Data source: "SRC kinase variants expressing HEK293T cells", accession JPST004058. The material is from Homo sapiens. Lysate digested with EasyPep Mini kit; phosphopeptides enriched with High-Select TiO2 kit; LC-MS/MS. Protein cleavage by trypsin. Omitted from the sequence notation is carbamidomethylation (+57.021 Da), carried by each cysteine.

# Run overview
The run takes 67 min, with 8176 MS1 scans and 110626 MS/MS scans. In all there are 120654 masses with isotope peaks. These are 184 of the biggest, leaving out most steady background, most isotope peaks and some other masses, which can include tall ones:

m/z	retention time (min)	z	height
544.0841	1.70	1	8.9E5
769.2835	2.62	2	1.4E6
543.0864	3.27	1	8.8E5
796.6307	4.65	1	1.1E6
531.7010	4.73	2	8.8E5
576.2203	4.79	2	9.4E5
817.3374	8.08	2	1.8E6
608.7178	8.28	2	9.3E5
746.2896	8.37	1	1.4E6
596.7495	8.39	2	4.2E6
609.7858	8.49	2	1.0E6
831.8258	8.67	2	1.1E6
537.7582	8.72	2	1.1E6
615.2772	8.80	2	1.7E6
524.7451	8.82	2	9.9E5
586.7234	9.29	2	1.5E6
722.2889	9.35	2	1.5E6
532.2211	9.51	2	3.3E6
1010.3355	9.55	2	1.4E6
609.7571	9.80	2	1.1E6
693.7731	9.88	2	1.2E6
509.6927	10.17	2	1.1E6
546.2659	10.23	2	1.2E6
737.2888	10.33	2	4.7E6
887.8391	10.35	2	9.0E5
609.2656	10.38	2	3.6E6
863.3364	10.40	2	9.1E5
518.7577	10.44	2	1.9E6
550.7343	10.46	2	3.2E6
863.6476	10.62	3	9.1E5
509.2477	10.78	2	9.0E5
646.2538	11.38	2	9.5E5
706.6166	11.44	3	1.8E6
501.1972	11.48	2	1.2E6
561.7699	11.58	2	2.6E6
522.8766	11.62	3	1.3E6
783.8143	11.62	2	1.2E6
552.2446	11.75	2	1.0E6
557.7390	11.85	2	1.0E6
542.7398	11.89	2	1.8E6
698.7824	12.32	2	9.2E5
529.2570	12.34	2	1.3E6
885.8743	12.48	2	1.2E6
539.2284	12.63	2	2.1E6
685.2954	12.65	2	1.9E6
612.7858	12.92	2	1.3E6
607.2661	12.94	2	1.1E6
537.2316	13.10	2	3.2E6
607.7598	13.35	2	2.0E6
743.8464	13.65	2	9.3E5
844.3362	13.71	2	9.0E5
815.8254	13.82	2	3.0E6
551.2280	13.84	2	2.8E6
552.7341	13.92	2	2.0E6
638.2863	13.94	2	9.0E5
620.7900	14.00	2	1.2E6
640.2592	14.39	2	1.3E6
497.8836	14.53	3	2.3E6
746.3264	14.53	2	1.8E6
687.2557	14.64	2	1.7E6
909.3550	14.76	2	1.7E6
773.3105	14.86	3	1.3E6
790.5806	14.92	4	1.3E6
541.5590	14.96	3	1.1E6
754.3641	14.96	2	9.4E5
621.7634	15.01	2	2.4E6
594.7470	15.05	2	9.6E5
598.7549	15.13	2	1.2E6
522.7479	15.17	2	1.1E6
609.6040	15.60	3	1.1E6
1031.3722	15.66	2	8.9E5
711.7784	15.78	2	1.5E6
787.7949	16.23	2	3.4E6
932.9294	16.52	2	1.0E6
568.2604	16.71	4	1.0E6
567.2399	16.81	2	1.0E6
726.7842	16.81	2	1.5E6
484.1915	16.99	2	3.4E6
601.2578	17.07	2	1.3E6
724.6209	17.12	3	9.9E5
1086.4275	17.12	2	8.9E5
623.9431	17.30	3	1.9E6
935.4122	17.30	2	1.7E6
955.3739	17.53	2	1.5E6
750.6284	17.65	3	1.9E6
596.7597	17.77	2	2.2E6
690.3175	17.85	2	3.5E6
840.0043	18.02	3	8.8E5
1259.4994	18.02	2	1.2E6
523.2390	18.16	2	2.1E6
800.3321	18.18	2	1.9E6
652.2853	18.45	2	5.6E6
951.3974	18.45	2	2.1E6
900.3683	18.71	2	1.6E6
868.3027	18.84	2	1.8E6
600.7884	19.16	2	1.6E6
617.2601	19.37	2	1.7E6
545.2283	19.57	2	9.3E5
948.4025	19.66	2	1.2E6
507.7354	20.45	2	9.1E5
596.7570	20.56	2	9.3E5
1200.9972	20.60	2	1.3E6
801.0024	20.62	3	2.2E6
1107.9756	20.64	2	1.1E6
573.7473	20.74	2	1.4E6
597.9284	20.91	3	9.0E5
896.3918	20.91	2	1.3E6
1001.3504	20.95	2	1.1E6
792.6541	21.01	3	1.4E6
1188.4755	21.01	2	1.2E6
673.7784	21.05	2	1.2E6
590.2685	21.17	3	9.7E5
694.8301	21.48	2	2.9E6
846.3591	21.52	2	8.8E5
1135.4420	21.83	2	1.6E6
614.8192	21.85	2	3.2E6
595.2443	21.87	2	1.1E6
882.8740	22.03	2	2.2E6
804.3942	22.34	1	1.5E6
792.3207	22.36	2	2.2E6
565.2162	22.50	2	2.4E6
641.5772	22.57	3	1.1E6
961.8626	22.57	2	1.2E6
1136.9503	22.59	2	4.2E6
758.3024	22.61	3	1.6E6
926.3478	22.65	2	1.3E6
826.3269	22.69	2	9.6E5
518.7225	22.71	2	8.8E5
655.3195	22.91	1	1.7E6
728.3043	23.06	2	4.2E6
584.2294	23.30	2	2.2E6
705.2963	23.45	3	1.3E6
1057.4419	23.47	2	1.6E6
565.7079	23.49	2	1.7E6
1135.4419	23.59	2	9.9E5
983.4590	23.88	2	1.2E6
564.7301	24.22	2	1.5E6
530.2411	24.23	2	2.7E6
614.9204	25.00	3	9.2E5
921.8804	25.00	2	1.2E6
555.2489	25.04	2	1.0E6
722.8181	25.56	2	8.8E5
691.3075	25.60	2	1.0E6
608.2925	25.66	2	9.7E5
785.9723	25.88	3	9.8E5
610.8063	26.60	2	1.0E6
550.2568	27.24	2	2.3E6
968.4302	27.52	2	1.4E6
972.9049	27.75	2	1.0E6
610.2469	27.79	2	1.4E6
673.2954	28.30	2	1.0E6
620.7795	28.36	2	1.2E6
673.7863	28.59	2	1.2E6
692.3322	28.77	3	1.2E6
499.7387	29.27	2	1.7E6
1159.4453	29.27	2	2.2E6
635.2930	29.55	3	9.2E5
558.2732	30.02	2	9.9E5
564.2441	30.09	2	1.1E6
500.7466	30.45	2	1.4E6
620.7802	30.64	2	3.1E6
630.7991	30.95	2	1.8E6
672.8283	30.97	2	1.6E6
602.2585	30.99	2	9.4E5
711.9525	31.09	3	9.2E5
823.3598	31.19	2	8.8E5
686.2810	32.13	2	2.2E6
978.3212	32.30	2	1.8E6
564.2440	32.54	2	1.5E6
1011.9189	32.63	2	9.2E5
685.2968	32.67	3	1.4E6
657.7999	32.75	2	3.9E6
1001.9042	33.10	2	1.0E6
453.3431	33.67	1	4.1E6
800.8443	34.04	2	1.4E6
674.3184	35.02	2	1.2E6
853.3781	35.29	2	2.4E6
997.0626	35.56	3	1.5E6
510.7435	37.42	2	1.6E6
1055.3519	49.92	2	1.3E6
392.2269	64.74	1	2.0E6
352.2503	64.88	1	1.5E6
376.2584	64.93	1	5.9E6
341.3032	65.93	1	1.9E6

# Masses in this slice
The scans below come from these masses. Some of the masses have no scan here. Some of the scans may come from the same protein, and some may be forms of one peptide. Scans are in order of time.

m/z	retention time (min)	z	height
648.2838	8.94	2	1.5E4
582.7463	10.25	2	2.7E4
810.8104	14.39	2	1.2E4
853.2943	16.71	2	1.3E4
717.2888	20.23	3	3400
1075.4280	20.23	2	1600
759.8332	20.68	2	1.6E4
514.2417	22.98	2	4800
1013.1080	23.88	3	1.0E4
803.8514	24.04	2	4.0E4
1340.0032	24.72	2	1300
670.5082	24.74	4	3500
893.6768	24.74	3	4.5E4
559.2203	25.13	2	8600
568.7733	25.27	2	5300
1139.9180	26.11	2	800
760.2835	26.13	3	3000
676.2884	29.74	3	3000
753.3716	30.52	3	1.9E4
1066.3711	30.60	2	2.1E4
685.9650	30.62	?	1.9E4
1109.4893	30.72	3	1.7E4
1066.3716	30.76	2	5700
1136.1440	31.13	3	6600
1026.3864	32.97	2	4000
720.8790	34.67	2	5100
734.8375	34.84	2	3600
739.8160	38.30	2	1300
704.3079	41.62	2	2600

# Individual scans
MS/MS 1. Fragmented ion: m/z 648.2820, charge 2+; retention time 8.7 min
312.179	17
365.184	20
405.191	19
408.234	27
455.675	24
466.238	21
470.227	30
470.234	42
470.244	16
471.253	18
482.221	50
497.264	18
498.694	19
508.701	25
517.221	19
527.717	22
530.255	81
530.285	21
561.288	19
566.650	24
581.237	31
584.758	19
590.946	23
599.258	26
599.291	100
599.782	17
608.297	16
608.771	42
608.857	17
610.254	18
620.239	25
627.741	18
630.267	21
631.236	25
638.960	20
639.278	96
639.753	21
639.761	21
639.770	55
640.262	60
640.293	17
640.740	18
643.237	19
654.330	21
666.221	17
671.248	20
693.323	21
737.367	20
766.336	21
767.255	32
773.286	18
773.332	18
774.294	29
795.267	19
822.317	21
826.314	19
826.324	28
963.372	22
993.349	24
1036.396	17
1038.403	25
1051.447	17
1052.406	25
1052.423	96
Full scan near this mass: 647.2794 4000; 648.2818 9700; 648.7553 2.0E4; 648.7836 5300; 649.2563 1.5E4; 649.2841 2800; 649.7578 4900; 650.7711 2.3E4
Annotated peaks:
y6	826.324
y8	1052.423
b4	470.234
b6	654.330
b8-18^2+	508.701
precursor-98^2+	599.291
precursor-18^2+	639.278
precursor-17^2+	639.770
Peptide: SRPEPSY(+79.97)HSR
Match confidence: weak, 55%
Other contenders: SRPEPSYHS(+79.97)R [very weak, 25%]; SRPEPS(+79.97)YHSR [very weak, 5%]
Localization is not certain.

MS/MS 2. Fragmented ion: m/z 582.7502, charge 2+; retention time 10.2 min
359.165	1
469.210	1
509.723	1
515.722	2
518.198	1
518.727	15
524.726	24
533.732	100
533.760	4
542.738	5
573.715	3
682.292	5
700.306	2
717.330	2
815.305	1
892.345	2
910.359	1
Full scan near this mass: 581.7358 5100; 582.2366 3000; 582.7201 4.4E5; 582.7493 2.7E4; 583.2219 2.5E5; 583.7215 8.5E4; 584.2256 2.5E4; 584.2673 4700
Annotated peaks:
y7-17^2+	509.723
precursor-98^2+	533.760
Peptide: ET(+79.97)HRDRDR
Match confidence: weak, 60%

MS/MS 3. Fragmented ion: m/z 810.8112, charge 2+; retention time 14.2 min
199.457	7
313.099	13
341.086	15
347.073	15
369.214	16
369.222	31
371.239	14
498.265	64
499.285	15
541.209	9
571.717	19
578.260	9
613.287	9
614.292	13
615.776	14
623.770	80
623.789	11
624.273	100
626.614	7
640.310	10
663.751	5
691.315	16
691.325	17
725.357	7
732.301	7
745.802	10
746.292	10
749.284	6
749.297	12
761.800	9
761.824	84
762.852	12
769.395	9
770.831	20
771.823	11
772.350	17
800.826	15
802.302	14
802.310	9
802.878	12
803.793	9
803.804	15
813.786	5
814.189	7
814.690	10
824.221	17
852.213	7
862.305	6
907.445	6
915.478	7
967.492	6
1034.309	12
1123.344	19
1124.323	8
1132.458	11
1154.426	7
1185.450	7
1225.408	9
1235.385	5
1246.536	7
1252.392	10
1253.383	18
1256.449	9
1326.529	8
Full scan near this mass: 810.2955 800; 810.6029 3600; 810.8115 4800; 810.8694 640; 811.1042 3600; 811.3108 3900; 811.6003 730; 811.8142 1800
Annotated peaks:
y3	369.222
y4	498.265
y5	613.287
y6	769.395
y9	1246.536
y9^2+	623.770
b5	852.213
b7	1123.344
b8	1252.392
y8-17	1132.458
a5	824.221
precursor-98^2+	761.824
precursor-17^2+	802.302
y9^2+ isotope	624.273
Peptide: MY(+79.97)PY(+79.97)HRDEPPR
Match confidence: very strong, 99%

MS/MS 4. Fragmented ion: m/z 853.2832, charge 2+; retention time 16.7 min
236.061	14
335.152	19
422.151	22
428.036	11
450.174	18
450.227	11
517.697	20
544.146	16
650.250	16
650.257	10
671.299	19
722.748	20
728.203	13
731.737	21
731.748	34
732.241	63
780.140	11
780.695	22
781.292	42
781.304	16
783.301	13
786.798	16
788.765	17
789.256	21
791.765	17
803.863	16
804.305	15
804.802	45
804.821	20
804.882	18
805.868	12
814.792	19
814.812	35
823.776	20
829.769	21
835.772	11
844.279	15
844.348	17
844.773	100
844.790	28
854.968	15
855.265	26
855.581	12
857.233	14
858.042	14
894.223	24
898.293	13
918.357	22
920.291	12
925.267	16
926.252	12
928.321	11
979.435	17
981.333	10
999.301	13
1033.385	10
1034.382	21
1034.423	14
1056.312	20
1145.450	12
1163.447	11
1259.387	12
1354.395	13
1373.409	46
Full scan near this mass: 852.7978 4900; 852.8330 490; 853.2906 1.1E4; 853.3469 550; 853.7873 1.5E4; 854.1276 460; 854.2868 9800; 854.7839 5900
Annotated peaks:
y2	335.152
y3	450.174
y5	650.257
y6	781.292
y7	918.357
y8	1033.385
y11^2+	731.737
y12^2+	788.765
b4	544.146
b7	925.267
b8	1056.312
y11-18^2+	722.748
b11-17	1354.395
precursor-98^2+	804.305
precursor-18^2+	844.279
precursor-17^2+	844.773
Peptide: (+42.01)-SNGY(+79.97)EDHMAEDCR
Match confidence: very strong, 99%

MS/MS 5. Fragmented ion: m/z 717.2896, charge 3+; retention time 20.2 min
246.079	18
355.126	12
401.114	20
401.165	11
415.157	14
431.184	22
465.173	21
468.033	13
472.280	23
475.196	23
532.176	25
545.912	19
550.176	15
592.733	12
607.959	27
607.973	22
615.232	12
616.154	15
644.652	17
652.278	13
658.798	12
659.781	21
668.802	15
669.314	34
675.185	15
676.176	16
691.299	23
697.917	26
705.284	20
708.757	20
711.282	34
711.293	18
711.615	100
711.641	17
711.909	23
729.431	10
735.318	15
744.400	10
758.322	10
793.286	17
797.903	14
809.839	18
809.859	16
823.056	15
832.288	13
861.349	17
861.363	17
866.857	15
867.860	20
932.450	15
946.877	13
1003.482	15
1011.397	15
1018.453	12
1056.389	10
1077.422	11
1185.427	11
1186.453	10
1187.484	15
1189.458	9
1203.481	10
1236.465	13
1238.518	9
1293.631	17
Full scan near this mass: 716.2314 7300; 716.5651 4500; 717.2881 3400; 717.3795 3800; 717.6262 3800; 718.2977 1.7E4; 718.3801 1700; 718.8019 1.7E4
Annotated peaks:
y7	861.363
y7^2+	431.184
y9	1077.422
y13^2+	809.839
y14^2+	866.857
y15^2+	946.877
y16^2+	1011.397
b4	532.176
y10-18	1187.484
b3-17	401.114
b5-17	675.185
b8-17	1056.389
b9-17	1185.427
b9-18^2+	592.733
precursor-18^3+	711.282
precursor-17^3+	711.615
Peptide: QECNCRPQESPY(+79.97)VSGMK
Match confidence: strong, 90%

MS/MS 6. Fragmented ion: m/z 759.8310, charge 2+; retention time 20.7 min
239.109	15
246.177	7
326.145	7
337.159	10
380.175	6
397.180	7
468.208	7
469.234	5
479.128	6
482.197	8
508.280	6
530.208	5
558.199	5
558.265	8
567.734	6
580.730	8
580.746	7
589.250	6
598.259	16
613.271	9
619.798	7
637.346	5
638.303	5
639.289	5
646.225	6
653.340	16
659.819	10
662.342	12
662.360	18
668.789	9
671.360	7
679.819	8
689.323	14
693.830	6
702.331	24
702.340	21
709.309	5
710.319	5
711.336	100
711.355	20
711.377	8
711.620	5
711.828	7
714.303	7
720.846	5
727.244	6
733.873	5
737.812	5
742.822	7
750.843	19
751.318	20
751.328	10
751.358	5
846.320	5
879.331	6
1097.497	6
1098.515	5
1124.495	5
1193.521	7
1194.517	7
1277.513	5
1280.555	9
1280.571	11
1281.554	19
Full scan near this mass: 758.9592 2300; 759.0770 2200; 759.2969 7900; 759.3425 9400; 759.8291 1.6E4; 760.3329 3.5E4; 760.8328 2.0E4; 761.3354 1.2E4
Annotated peaks:
y10	1193.521
y11	1280.555
y12^2+	709.309
b3	326.145
b4	397.180
b6-18	613.271
precursor-17^2+	751.318
y10 isotope	1194.517
Peptide: THSASFY(+79.97)SVSQPK
Match confidence: moderate, 70%
Other contenders: THSAS(+79.97)FYSVSQPK [very weak, 5%]; THSASFYS(+79.97)VSQPK [very weak, 5%]
Localization is not certain.

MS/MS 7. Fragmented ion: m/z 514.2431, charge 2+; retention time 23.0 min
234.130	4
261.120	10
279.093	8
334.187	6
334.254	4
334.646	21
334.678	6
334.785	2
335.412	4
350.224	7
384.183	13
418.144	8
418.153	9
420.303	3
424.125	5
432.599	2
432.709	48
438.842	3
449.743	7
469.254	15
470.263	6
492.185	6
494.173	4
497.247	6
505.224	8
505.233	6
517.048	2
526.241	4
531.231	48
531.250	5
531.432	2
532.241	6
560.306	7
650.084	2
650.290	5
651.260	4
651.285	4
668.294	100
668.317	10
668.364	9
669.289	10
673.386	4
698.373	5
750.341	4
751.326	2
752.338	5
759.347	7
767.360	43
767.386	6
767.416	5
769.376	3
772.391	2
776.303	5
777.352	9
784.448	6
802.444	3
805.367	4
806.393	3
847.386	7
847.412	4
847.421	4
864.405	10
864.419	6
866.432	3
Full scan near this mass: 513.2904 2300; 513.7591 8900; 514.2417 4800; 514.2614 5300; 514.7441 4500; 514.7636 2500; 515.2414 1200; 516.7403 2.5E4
Annotated peaks:
y2	418.153
y3	531.231
y4	668.294
y4^2+	334.646
y5	767.360
y5^2+	384.183
y6	864.419
y6^2+	432.709
b2	261.120
b4	497.247
y4-17	651.260
y5-17	750.341
y6-17	847.386
a4	469.254
precursor-18^2+	505.233
int PVH	334.187
Peptide: YPVHIY(+79.97)R
Match confidence: very strong, 99%

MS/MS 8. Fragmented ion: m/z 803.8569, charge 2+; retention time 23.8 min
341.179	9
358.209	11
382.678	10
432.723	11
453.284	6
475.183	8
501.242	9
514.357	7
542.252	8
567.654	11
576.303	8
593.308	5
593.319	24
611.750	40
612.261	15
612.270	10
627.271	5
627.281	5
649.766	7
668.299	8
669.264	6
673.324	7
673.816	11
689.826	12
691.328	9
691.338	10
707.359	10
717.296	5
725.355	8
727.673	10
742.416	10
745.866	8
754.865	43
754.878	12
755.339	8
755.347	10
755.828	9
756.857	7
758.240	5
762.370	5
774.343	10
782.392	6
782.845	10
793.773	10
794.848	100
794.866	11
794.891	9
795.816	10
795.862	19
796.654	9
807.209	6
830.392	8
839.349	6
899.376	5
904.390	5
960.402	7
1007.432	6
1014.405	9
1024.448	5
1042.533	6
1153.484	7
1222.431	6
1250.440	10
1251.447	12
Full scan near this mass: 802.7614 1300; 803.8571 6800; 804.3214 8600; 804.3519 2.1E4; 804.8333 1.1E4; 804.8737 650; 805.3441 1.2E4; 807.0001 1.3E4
Annotated peaks:
y4	593.319
y6^2+	432.723
y8^2+	611.750
y9^2+	669.264
b7	899.376
b8	1014.405
y5-17	691.328
y10-17^2+	717.296
b9-17	1153.484
precursor-98^2+	754.865
precursor-18^2+	794.848
Peptide: GVIDY(+79.97)DRDRFDR
Match confidence: weak, 45%

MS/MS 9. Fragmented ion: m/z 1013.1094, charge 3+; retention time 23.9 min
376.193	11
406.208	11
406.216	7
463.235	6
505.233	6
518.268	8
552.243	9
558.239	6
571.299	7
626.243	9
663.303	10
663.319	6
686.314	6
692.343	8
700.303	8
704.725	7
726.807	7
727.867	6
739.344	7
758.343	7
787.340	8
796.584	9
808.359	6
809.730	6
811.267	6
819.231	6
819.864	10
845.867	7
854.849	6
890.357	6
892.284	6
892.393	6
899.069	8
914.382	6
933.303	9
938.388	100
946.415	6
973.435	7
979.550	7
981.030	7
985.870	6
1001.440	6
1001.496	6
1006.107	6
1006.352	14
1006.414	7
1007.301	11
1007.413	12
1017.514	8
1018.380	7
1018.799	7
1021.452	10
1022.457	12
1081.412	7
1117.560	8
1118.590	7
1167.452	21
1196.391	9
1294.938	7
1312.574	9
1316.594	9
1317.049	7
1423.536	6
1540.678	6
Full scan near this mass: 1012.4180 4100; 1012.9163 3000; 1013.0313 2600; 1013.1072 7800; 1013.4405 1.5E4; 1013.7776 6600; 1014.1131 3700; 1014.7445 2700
Annotated peaks:
y4	406.208
y6	663.303
y9	1021.452
y16^2+	819.864
b5	552.243
b12	1312.574
b13^2+	700.303
y17-17^2+	854.849
b18-17^2+	892.393
precursor-17^3+	1007.413
y9 isotope	1022.457
Peptide: TTPDHAPLS(+79.97)PQSSVASSGSEQTEEQGSSR
Match confidence: very weak, 25%

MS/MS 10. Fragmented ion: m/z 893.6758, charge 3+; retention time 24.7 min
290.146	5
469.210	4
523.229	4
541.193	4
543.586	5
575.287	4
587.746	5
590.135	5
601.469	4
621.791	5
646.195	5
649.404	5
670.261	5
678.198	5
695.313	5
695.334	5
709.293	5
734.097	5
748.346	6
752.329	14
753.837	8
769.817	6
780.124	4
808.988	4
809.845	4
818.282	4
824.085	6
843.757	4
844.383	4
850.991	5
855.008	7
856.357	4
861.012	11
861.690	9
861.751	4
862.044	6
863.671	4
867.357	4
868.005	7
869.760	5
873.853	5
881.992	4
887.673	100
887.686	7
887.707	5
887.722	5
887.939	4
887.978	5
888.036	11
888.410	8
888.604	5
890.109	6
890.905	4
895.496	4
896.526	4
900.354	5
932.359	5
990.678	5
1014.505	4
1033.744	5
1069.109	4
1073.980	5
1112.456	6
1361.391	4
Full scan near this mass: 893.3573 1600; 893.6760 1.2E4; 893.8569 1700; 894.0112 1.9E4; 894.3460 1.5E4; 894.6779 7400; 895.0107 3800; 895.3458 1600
Annotated peaks:
y2	290.146
y4	575.287
y6	932.359
y7^2+	523.229
y8^2+	587.746
y11^2+	752.329
y12^2+	809.845
y13^2+	873.853
b9^2+	646.195
precursor-98^3+	861.012
precursor-18^3+	887.673
Peptide: ECERDY(+79.97)QDDTLELY(+79.97)NREDR
Match confidence: very strong, 99%

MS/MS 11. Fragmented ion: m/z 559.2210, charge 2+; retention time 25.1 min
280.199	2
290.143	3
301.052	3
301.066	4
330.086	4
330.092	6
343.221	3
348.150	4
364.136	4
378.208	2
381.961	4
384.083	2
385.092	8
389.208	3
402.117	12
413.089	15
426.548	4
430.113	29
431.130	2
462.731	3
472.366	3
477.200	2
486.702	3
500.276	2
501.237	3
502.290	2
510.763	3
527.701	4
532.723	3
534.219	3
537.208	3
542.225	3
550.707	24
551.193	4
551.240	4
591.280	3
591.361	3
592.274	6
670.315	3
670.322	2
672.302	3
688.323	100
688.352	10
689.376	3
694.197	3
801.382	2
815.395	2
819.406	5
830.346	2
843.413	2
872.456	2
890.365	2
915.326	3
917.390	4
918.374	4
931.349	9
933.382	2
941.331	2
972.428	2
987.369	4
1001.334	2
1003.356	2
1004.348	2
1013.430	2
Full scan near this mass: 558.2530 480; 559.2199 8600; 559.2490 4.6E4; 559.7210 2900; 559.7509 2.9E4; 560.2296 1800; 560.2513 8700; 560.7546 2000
Annotated peaks:
y2	290.143
y3	389.208
y5	591.280
y6	688.323
y7	931.349
b2	430.113
y6-18	670.315
a2	402.117
precursor-17^2+	550.707
Peptide: WY(+79.97)PSDVDR
Match confidence: very strong, 99%

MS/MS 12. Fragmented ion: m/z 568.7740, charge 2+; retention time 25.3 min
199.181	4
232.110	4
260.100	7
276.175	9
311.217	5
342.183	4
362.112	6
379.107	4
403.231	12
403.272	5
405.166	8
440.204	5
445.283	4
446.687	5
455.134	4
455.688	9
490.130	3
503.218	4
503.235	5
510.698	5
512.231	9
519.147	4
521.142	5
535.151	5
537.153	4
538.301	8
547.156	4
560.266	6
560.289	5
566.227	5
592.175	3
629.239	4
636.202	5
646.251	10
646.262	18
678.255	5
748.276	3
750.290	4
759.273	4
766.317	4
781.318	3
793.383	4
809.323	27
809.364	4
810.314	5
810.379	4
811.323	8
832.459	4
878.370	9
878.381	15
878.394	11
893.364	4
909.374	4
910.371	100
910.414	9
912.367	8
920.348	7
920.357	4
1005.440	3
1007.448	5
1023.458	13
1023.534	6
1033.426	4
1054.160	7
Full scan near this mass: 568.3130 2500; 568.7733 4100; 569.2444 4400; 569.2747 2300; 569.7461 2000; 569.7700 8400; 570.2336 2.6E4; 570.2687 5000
Annotated peaks:
y4	403.231
y5	646.262
y6	809.323
y6^2+	405.166
y7	910.371
y7^2+	455.688
y8	1023.458
y8^2+	512.231
y5-17	629.239
y7-18^2+	446.687
y8-18	1005.440
a2	199.181
precursor-17^2+	560.266
Peptide: ILTYY(+79.97)GAQK
Match confidence: very strong, 99%

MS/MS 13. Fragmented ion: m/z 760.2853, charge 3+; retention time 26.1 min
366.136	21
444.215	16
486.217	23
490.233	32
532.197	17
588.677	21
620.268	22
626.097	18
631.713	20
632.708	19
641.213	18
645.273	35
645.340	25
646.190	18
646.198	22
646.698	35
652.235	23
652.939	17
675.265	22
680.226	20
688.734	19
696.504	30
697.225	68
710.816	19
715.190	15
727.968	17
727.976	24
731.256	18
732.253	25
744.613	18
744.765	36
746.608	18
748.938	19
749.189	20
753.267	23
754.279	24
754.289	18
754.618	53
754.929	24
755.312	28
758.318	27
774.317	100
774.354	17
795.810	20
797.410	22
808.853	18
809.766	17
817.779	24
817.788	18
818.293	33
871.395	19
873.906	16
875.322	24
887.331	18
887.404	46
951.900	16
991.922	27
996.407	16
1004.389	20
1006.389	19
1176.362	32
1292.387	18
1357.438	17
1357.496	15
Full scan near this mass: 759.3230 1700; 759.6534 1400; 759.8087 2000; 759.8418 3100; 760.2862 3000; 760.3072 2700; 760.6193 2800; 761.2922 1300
Annotated peaks:
y3	532.197
y4	645.273
y5	774.317
y6	887.404
b8	1176.362
b8^2+	588.677
b9^2+	646.198
b11^2+	753.267
b12^2+	817.788
y7-17^2+	486.217
b11-17^2+	744.765
precursor-18^3+	754.279
precursor-17^3+	754.618
b9^2+ isotope	646.698
b12^2+ isotope	818.293
Peptide: ECERDY(+79.97)QDDTLELY(+79.97)NR
Match confidence: strong, 90%

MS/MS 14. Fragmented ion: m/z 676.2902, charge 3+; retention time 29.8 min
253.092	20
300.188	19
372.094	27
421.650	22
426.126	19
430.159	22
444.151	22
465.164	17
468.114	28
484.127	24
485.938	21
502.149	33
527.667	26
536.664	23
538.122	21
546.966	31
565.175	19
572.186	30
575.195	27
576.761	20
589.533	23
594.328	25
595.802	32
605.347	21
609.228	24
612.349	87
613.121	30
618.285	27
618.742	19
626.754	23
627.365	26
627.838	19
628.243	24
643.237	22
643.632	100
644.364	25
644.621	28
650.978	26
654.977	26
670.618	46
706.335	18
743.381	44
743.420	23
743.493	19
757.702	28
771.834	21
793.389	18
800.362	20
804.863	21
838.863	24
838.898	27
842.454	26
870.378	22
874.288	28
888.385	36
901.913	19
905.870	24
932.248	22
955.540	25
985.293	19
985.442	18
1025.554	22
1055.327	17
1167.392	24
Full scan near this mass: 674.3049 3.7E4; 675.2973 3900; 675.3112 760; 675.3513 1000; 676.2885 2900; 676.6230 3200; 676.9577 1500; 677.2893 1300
Annotated peaks:
y5	612.349
y6	743.381
y7	842.454
y8	955.540
b2	253.092
b7	985.293
b8^2+	536.664
y5-18	594.328
y9-17	1025.554
y14-98^2+	838.898
b7-98^2+	444.151
b8-18^2+	527.667
b9-18	1167.392
precursor-98^3+	643.632
precursor-17^3+	670.618
Peptide: HDPY(+79.97)T(+79.97)PNSLVMPRPDK
Match confidence: moderate, 80%
Other contenders: HDPY(+79.97)TPNS(+79.97)LVMPRPDK [very weak, 5%]
Localization is not certain.

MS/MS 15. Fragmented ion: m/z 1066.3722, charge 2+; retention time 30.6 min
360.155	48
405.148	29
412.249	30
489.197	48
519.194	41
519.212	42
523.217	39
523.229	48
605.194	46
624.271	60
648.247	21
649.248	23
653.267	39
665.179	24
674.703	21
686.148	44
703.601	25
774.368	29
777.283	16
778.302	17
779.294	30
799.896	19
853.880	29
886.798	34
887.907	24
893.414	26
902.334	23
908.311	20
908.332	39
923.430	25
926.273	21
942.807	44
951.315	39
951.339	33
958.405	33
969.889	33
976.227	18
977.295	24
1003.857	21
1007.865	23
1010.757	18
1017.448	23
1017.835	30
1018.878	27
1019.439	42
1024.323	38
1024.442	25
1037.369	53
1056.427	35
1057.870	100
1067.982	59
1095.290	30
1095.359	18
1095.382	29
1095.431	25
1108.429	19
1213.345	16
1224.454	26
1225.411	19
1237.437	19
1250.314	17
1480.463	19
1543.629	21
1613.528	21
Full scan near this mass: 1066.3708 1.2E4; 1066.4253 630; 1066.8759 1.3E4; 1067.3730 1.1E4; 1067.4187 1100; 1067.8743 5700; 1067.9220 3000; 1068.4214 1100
Annotated peaks:
y3	519.194
y4	648.247
y5	777.283
y6	908.332
y7	1037.369
y9	1237.437
y10	1480.463
y12^2+	886.798
y13^2+	951.315
b3	360.155
b4	523.217
b7	1024.323
b8	1095.382
b12	1613.528
y13-17^2+	942.807
precursor-17^2+	1057.870
Peptide: VMEYEY(+79.97)EAEMEETY(+79.97)R
Match confidence: very strong, 98%

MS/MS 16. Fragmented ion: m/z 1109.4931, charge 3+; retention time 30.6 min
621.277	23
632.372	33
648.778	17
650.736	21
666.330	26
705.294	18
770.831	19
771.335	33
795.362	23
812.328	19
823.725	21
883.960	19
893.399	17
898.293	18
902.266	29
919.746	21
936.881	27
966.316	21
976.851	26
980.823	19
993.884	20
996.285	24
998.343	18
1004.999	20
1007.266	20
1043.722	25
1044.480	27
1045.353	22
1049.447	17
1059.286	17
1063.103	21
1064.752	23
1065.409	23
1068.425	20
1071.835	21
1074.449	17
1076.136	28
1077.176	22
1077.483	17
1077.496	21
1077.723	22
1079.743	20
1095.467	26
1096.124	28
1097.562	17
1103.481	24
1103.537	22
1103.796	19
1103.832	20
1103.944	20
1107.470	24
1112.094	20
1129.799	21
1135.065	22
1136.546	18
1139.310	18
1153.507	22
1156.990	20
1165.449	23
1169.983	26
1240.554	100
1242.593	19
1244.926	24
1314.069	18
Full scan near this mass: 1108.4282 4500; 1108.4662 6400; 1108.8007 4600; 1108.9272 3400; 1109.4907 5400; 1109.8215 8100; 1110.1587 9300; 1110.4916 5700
Annotated peaks:
y8	893.399
b23^2+	1153.507
precursor-18^3+	1103.481
precursor-17^3+	1103.796
Peptide: AAFTTPDHAPLS(+79.97)PQSSVASSGSEQTEEQGSSR
Match confidence: very weak, 15%
Other contenders: AAFTTPDHAPLSPQSSVASSGS(+79.97)EQTEEQGSSR [very weak, 10%]; AAFTT(+79.97)PDHAPLSPQSSVASSGSEQTEEQGSSR [very weak, 5%]; AAFTTPDHAPLSPQSSVASS(+79.97)GSEQTEEQGSSR [very weak, 5%]
Localization is not certain.

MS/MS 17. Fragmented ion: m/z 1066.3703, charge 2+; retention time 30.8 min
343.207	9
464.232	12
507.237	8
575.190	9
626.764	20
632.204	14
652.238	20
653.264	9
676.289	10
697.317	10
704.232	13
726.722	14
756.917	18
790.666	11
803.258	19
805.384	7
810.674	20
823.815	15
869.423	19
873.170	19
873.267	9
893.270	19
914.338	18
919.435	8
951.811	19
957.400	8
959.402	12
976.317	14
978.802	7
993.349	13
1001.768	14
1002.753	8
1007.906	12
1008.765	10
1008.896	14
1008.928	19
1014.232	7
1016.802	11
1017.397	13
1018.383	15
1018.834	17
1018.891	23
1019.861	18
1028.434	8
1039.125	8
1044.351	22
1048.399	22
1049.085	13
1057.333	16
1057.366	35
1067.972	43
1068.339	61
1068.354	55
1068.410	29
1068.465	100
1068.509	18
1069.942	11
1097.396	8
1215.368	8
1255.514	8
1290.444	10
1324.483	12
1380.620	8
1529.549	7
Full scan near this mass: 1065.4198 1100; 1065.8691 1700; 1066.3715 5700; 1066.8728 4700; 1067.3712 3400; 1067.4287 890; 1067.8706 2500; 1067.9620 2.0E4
Annotated peaks:
y5	697.317
y7	957.400
y8	1028.434
y11	1529.549
precursor-98^2+	1017.397
precursor-18^2+	1057.366
Peptide: VMEY(+79.97)EY(+79.97)EAEMEETYR
Match confidence: strong, 90%

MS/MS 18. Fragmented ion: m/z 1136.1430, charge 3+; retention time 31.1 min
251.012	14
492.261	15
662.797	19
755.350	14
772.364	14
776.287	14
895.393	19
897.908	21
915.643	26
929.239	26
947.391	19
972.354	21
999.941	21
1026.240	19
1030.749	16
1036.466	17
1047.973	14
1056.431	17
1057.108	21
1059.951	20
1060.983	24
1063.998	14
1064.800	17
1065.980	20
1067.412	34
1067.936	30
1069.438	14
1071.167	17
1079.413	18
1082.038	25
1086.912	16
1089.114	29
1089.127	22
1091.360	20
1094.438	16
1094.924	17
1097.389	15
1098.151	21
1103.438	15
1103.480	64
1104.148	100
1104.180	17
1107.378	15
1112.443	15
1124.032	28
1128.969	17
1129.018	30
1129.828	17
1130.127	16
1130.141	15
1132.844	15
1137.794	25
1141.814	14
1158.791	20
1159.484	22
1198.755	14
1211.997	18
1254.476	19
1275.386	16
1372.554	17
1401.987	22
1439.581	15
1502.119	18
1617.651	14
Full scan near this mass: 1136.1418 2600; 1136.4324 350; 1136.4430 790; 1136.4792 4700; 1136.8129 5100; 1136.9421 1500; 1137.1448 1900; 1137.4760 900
Annotated peaks: nothing assigned
Peptide: not identified

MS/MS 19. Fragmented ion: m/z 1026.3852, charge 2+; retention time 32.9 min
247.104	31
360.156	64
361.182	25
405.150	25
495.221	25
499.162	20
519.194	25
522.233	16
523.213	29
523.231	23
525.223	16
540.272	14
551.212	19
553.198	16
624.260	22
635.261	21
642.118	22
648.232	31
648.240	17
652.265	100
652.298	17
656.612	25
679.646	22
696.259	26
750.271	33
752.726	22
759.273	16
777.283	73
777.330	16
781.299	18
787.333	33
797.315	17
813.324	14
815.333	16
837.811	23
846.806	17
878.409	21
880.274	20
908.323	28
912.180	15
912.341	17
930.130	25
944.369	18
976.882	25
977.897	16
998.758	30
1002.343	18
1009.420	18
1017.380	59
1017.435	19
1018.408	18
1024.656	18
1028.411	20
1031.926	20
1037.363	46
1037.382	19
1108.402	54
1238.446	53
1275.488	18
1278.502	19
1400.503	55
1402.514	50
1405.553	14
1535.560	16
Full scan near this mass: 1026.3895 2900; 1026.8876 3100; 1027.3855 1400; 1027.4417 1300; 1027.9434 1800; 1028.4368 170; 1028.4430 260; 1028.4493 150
Against scan 15, the neutral mass is about 79.97 Da lighter. Shared peaks include that scan's b3, b4, y3, y4, y5, y6 and y7. Shifted by that mass, divided by the ion's charge: that scan's b7 to 944.369, y10 to 1400.503, y12^2+ to 846.806.
Annotated peaks:
y3	519.194
y4	648.240
y5	777.283
y6	908.323
y7	1037.363
y8	1108.402
y10	1400.503
y12^2+	846.806
b3	360.156
b4	523.213
b5	652.265
b6	815.333
b7	944.369
b10	1275.488
y5-18	759.273
y12-18^2+	837.811
b6-18	797.315
a6	787.333
precursor-18^2+	1017.380
int MEYE	553.198
Peptide: VMEYEYEAEMEETY(+79.97)R
Match confidence: very strong, 99%

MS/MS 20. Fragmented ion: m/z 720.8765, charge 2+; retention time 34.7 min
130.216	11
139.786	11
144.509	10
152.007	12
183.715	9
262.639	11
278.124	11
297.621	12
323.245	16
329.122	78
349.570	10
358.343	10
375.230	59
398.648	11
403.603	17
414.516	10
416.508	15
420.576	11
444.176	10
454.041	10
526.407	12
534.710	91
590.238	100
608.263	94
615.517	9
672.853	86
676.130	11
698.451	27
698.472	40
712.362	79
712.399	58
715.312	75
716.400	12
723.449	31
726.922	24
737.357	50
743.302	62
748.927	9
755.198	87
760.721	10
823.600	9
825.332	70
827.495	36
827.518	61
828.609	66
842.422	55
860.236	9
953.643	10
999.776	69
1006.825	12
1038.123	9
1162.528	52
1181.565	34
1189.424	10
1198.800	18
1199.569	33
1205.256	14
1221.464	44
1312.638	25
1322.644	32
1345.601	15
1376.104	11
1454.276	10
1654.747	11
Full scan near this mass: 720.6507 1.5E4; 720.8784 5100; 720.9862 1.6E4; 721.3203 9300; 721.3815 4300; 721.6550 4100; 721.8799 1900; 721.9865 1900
Annotated peaks:
y3	375.230
y6	698.451
y7	827.495
y9	1199.569
y10	1312.638
b5	743.302
y9-18	1181.565
precursor-17^2+	712.362
Peptide: KIY(+79.97)EEPIILSR
Match confidence: very strong, 98%

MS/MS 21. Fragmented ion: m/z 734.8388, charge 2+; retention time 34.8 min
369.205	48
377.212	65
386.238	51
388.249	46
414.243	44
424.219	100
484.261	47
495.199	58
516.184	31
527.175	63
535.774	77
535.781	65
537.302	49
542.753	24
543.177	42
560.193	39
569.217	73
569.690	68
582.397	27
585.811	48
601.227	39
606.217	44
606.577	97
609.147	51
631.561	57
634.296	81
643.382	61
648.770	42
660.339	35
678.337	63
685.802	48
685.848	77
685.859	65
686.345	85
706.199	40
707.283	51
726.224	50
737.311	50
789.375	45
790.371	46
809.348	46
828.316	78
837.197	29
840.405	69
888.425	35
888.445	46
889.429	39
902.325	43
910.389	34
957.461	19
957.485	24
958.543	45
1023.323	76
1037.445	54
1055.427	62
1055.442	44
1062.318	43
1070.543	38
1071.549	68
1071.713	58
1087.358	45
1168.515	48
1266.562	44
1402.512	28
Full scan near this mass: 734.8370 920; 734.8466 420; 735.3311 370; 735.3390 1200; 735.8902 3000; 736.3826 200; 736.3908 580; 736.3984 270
Annotated peaks:
y6	660.339
y7	789.375
y8	888.445
y9	1055.442
y10	1168.515
y11^2+	634.296
b4	414.243
b7	809.348
y9-98	957.461
y9-18	1037.445
y10-98	1070.543
y10-98^2+	535.774
b8-98	840.405
a4	386.238
precursor-98^2+	685.848
precursor-98^2+ isotope	686.345
Peptide: SNVLS(+79.97)VEEGEGLR
Match confidence: very strong, 99%

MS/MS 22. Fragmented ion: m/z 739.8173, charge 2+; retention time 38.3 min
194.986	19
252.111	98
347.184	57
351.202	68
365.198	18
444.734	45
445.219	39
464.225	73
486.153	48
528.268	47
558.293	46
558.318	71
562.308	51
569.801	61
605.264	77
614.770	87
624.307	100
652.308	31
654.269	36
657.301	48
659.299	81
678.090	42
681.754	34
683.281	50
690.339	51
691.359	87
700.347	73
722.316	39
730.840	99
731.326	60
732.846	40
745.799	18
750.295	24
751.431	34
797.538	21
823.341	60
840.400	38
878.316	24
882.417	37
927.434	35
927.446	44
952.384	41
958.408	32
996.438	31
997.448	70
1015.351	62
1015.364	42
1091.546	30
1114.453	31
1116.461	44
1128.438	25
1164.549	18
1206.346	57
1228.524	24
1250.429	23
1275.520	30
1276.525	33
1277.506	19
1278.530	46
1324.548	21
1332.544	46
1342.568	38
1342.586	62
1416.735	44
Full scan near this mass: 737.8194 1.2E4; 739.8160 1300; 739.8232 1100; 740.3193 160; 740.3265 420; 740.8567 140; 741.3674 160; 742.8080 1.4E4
Annotated peaks:
y3	351.202
y8	1114.453
b2	252.111
b3	365.198
b5	657.301
b7	1015.351
b8	1128.438
b9	1275.520
b10	1332.544
y9-18^2+	605.264
y10-17	1324.548
b3-18	347.184
b9 isotope	1276.525
Peptide: HNLYEY(+79.97)DLFGK
Match confidence: strong, 85%

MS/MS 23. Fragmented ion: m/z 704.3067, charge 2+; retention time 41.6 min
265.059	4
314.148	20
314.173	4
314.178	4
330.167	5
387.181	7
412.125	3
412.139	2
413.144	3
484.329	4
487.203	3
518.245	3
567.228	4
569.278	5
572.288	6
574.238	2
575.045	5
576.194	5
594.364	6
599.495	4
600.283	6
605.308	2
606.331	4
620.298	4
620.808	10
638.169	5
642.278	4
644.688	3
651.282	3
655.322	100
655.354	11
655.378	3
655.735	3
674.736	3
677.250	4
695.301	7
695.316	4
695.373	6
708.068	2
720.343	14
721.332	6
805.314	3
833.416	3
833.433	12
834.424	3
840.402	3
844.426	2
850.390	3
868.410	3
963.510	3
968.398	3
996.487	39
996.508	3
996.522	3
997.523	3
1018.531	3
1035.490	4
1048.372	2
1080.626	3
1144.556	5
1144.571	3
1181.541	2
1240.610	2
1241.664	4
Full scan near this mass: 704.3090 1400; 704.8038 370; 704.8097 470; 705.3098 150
Annotated peaks:
y5	605.308
y6	720.343
y7	833.433
y8	996.487
y9^2+	572.288
y10	1240.610
y10^2+	620.808
b2	265.059
b3	412.125
y3-18	387.181
b3-98	314.148
precursor-98^2+	655.322
precursor-18^2+	695.301
int SLE	330.167
Peptide: S(+79.97)PFYLDSLEEK
Match confidence: very strong, 99%

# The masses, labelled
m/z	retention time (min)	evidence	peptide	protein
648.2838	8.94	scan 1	SRPEPSY(+79.97)HSR (site uncertain)	SAMD4B
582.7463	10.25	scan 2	ET(+79.97)HRDRDR (uncertain)	YLPM1, if the peptide is right
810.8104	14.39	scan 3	MY(+79.97)PY(+79.97)HRDEPPR	YLPM1
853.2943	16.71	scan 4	(+42.01)-SNGY(+79.97)EDHMAEDCR	ELAVL1
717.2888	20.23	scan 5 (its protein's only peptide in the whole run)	QECNCRPQESPY(+79.97)VSGMK	MID2 (rests on one peptide)
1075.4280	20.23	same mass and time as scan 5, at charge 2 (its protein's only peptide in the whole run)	QECNCRPQESPY(+79.97)VSGMK	MID2 (rests on one peptide)
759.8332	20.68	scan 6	THSASFY(+79.97)SVSQPK (site uncertain)	TICRR
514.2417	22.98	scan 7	YPVHIY(+79.97)R	RAD54B
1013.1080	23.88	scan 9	TTPDHAPLS(+79.97)PQSSVASSGSEQTEEQGSSR (only a guess)	SAMD4B, if the peptide is right
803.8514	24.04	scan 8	GVIDY(+79.97)DRDRFDR (only a guess)	YLPM1, if the peptide is right
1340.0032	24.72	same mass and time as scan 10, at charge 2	ECERDY(+79.97)QDDTLELY(+79.97)NREDR	YLPM1
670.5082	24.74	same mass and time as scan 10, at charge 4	ECERDY(+79.97)QDDTLELY(+79.97)NREDR	YLPM1
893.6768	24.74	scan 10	ECERDY(+79.97)QDDTLELY(+79.97)NREDR	YLPM1
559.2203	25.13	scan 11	WY(+79.97)PSDVDR	YLPM1
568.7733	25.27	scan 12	ILTYY(+79.97)GAQK	SRCAP
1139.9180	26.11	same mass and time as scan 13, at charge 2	ECERDY(+79.97)QDDTLELY(+79.97)NR	YLPM1
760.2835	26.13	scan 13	ECERDY(+79.97)QDDTLELY(+79.97)NR	YLPM1
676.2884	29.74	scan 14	HDPY(+79.97)T(+79.97)PNSLVMPRPDK (site uncertain)	RAD54B
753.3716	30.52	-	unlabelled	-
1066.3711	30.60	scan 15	VMEYEY(+79.97)EAEMEETY(+79.97)R	YLPM1
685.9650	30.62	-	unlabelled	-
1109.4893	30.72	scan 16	AAFTTPDHAPLS(+79.97)PQSSVASSGSEQTEEQGSSR (only a guess)	SAMD4B, if the peptide is right
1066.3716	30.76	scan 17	VMEY(+79.97)EY(+79.97)EAEMEETYR	YLPM1
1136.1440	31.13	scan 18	unlabelled	-
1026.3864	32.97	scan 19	VMEYEYEAEMEETY(+79.97)R	YLPM1
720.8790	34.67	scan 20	KIY(+79.97)EEPIILSR	RAD54B
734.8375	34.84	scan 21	SNVLS(+79.97)VEEGEGLR	TICRR
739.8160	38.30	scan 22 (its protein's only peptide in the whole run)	HNLYEY(+79.97)DLFGK	ZNF569 (rests on one peptide)
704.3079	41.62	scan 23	S(+79.97)PFYLDSLEEK	SRCAP

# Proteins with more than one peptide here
- Scans 3, 10, 11, 13, 15, 17 and 19: 5 peptides of YLP motif-containing protein 1 (YLPM1, P49750). These scans cover residues 1180-1190, 1229-1247, 1405-1412 and 1896-1910 of its 2146 residues. Scans 2 and 8 may belong here too.
- Scans 6 and 21: 2 peptides of Treslin (TICRR, Q7Z2Z1). These scans cover residues 1024-1036 and 1480-1492 of its 1910 residues.
- Scans 7, 14 and 20: 3 peptides of DNA repair and recombination protein RAD54B (RAD54B, Q9Y620). These scans cover residues 255-270, 490-500 and 761-767 of its 910 residues.
- Scans 12 and 23: 2 peptides of Helicase SRCAP (SRCAP, Q6ZRS2). These scans cover residues 695-703 and 1882-1892 of its 3230 residues.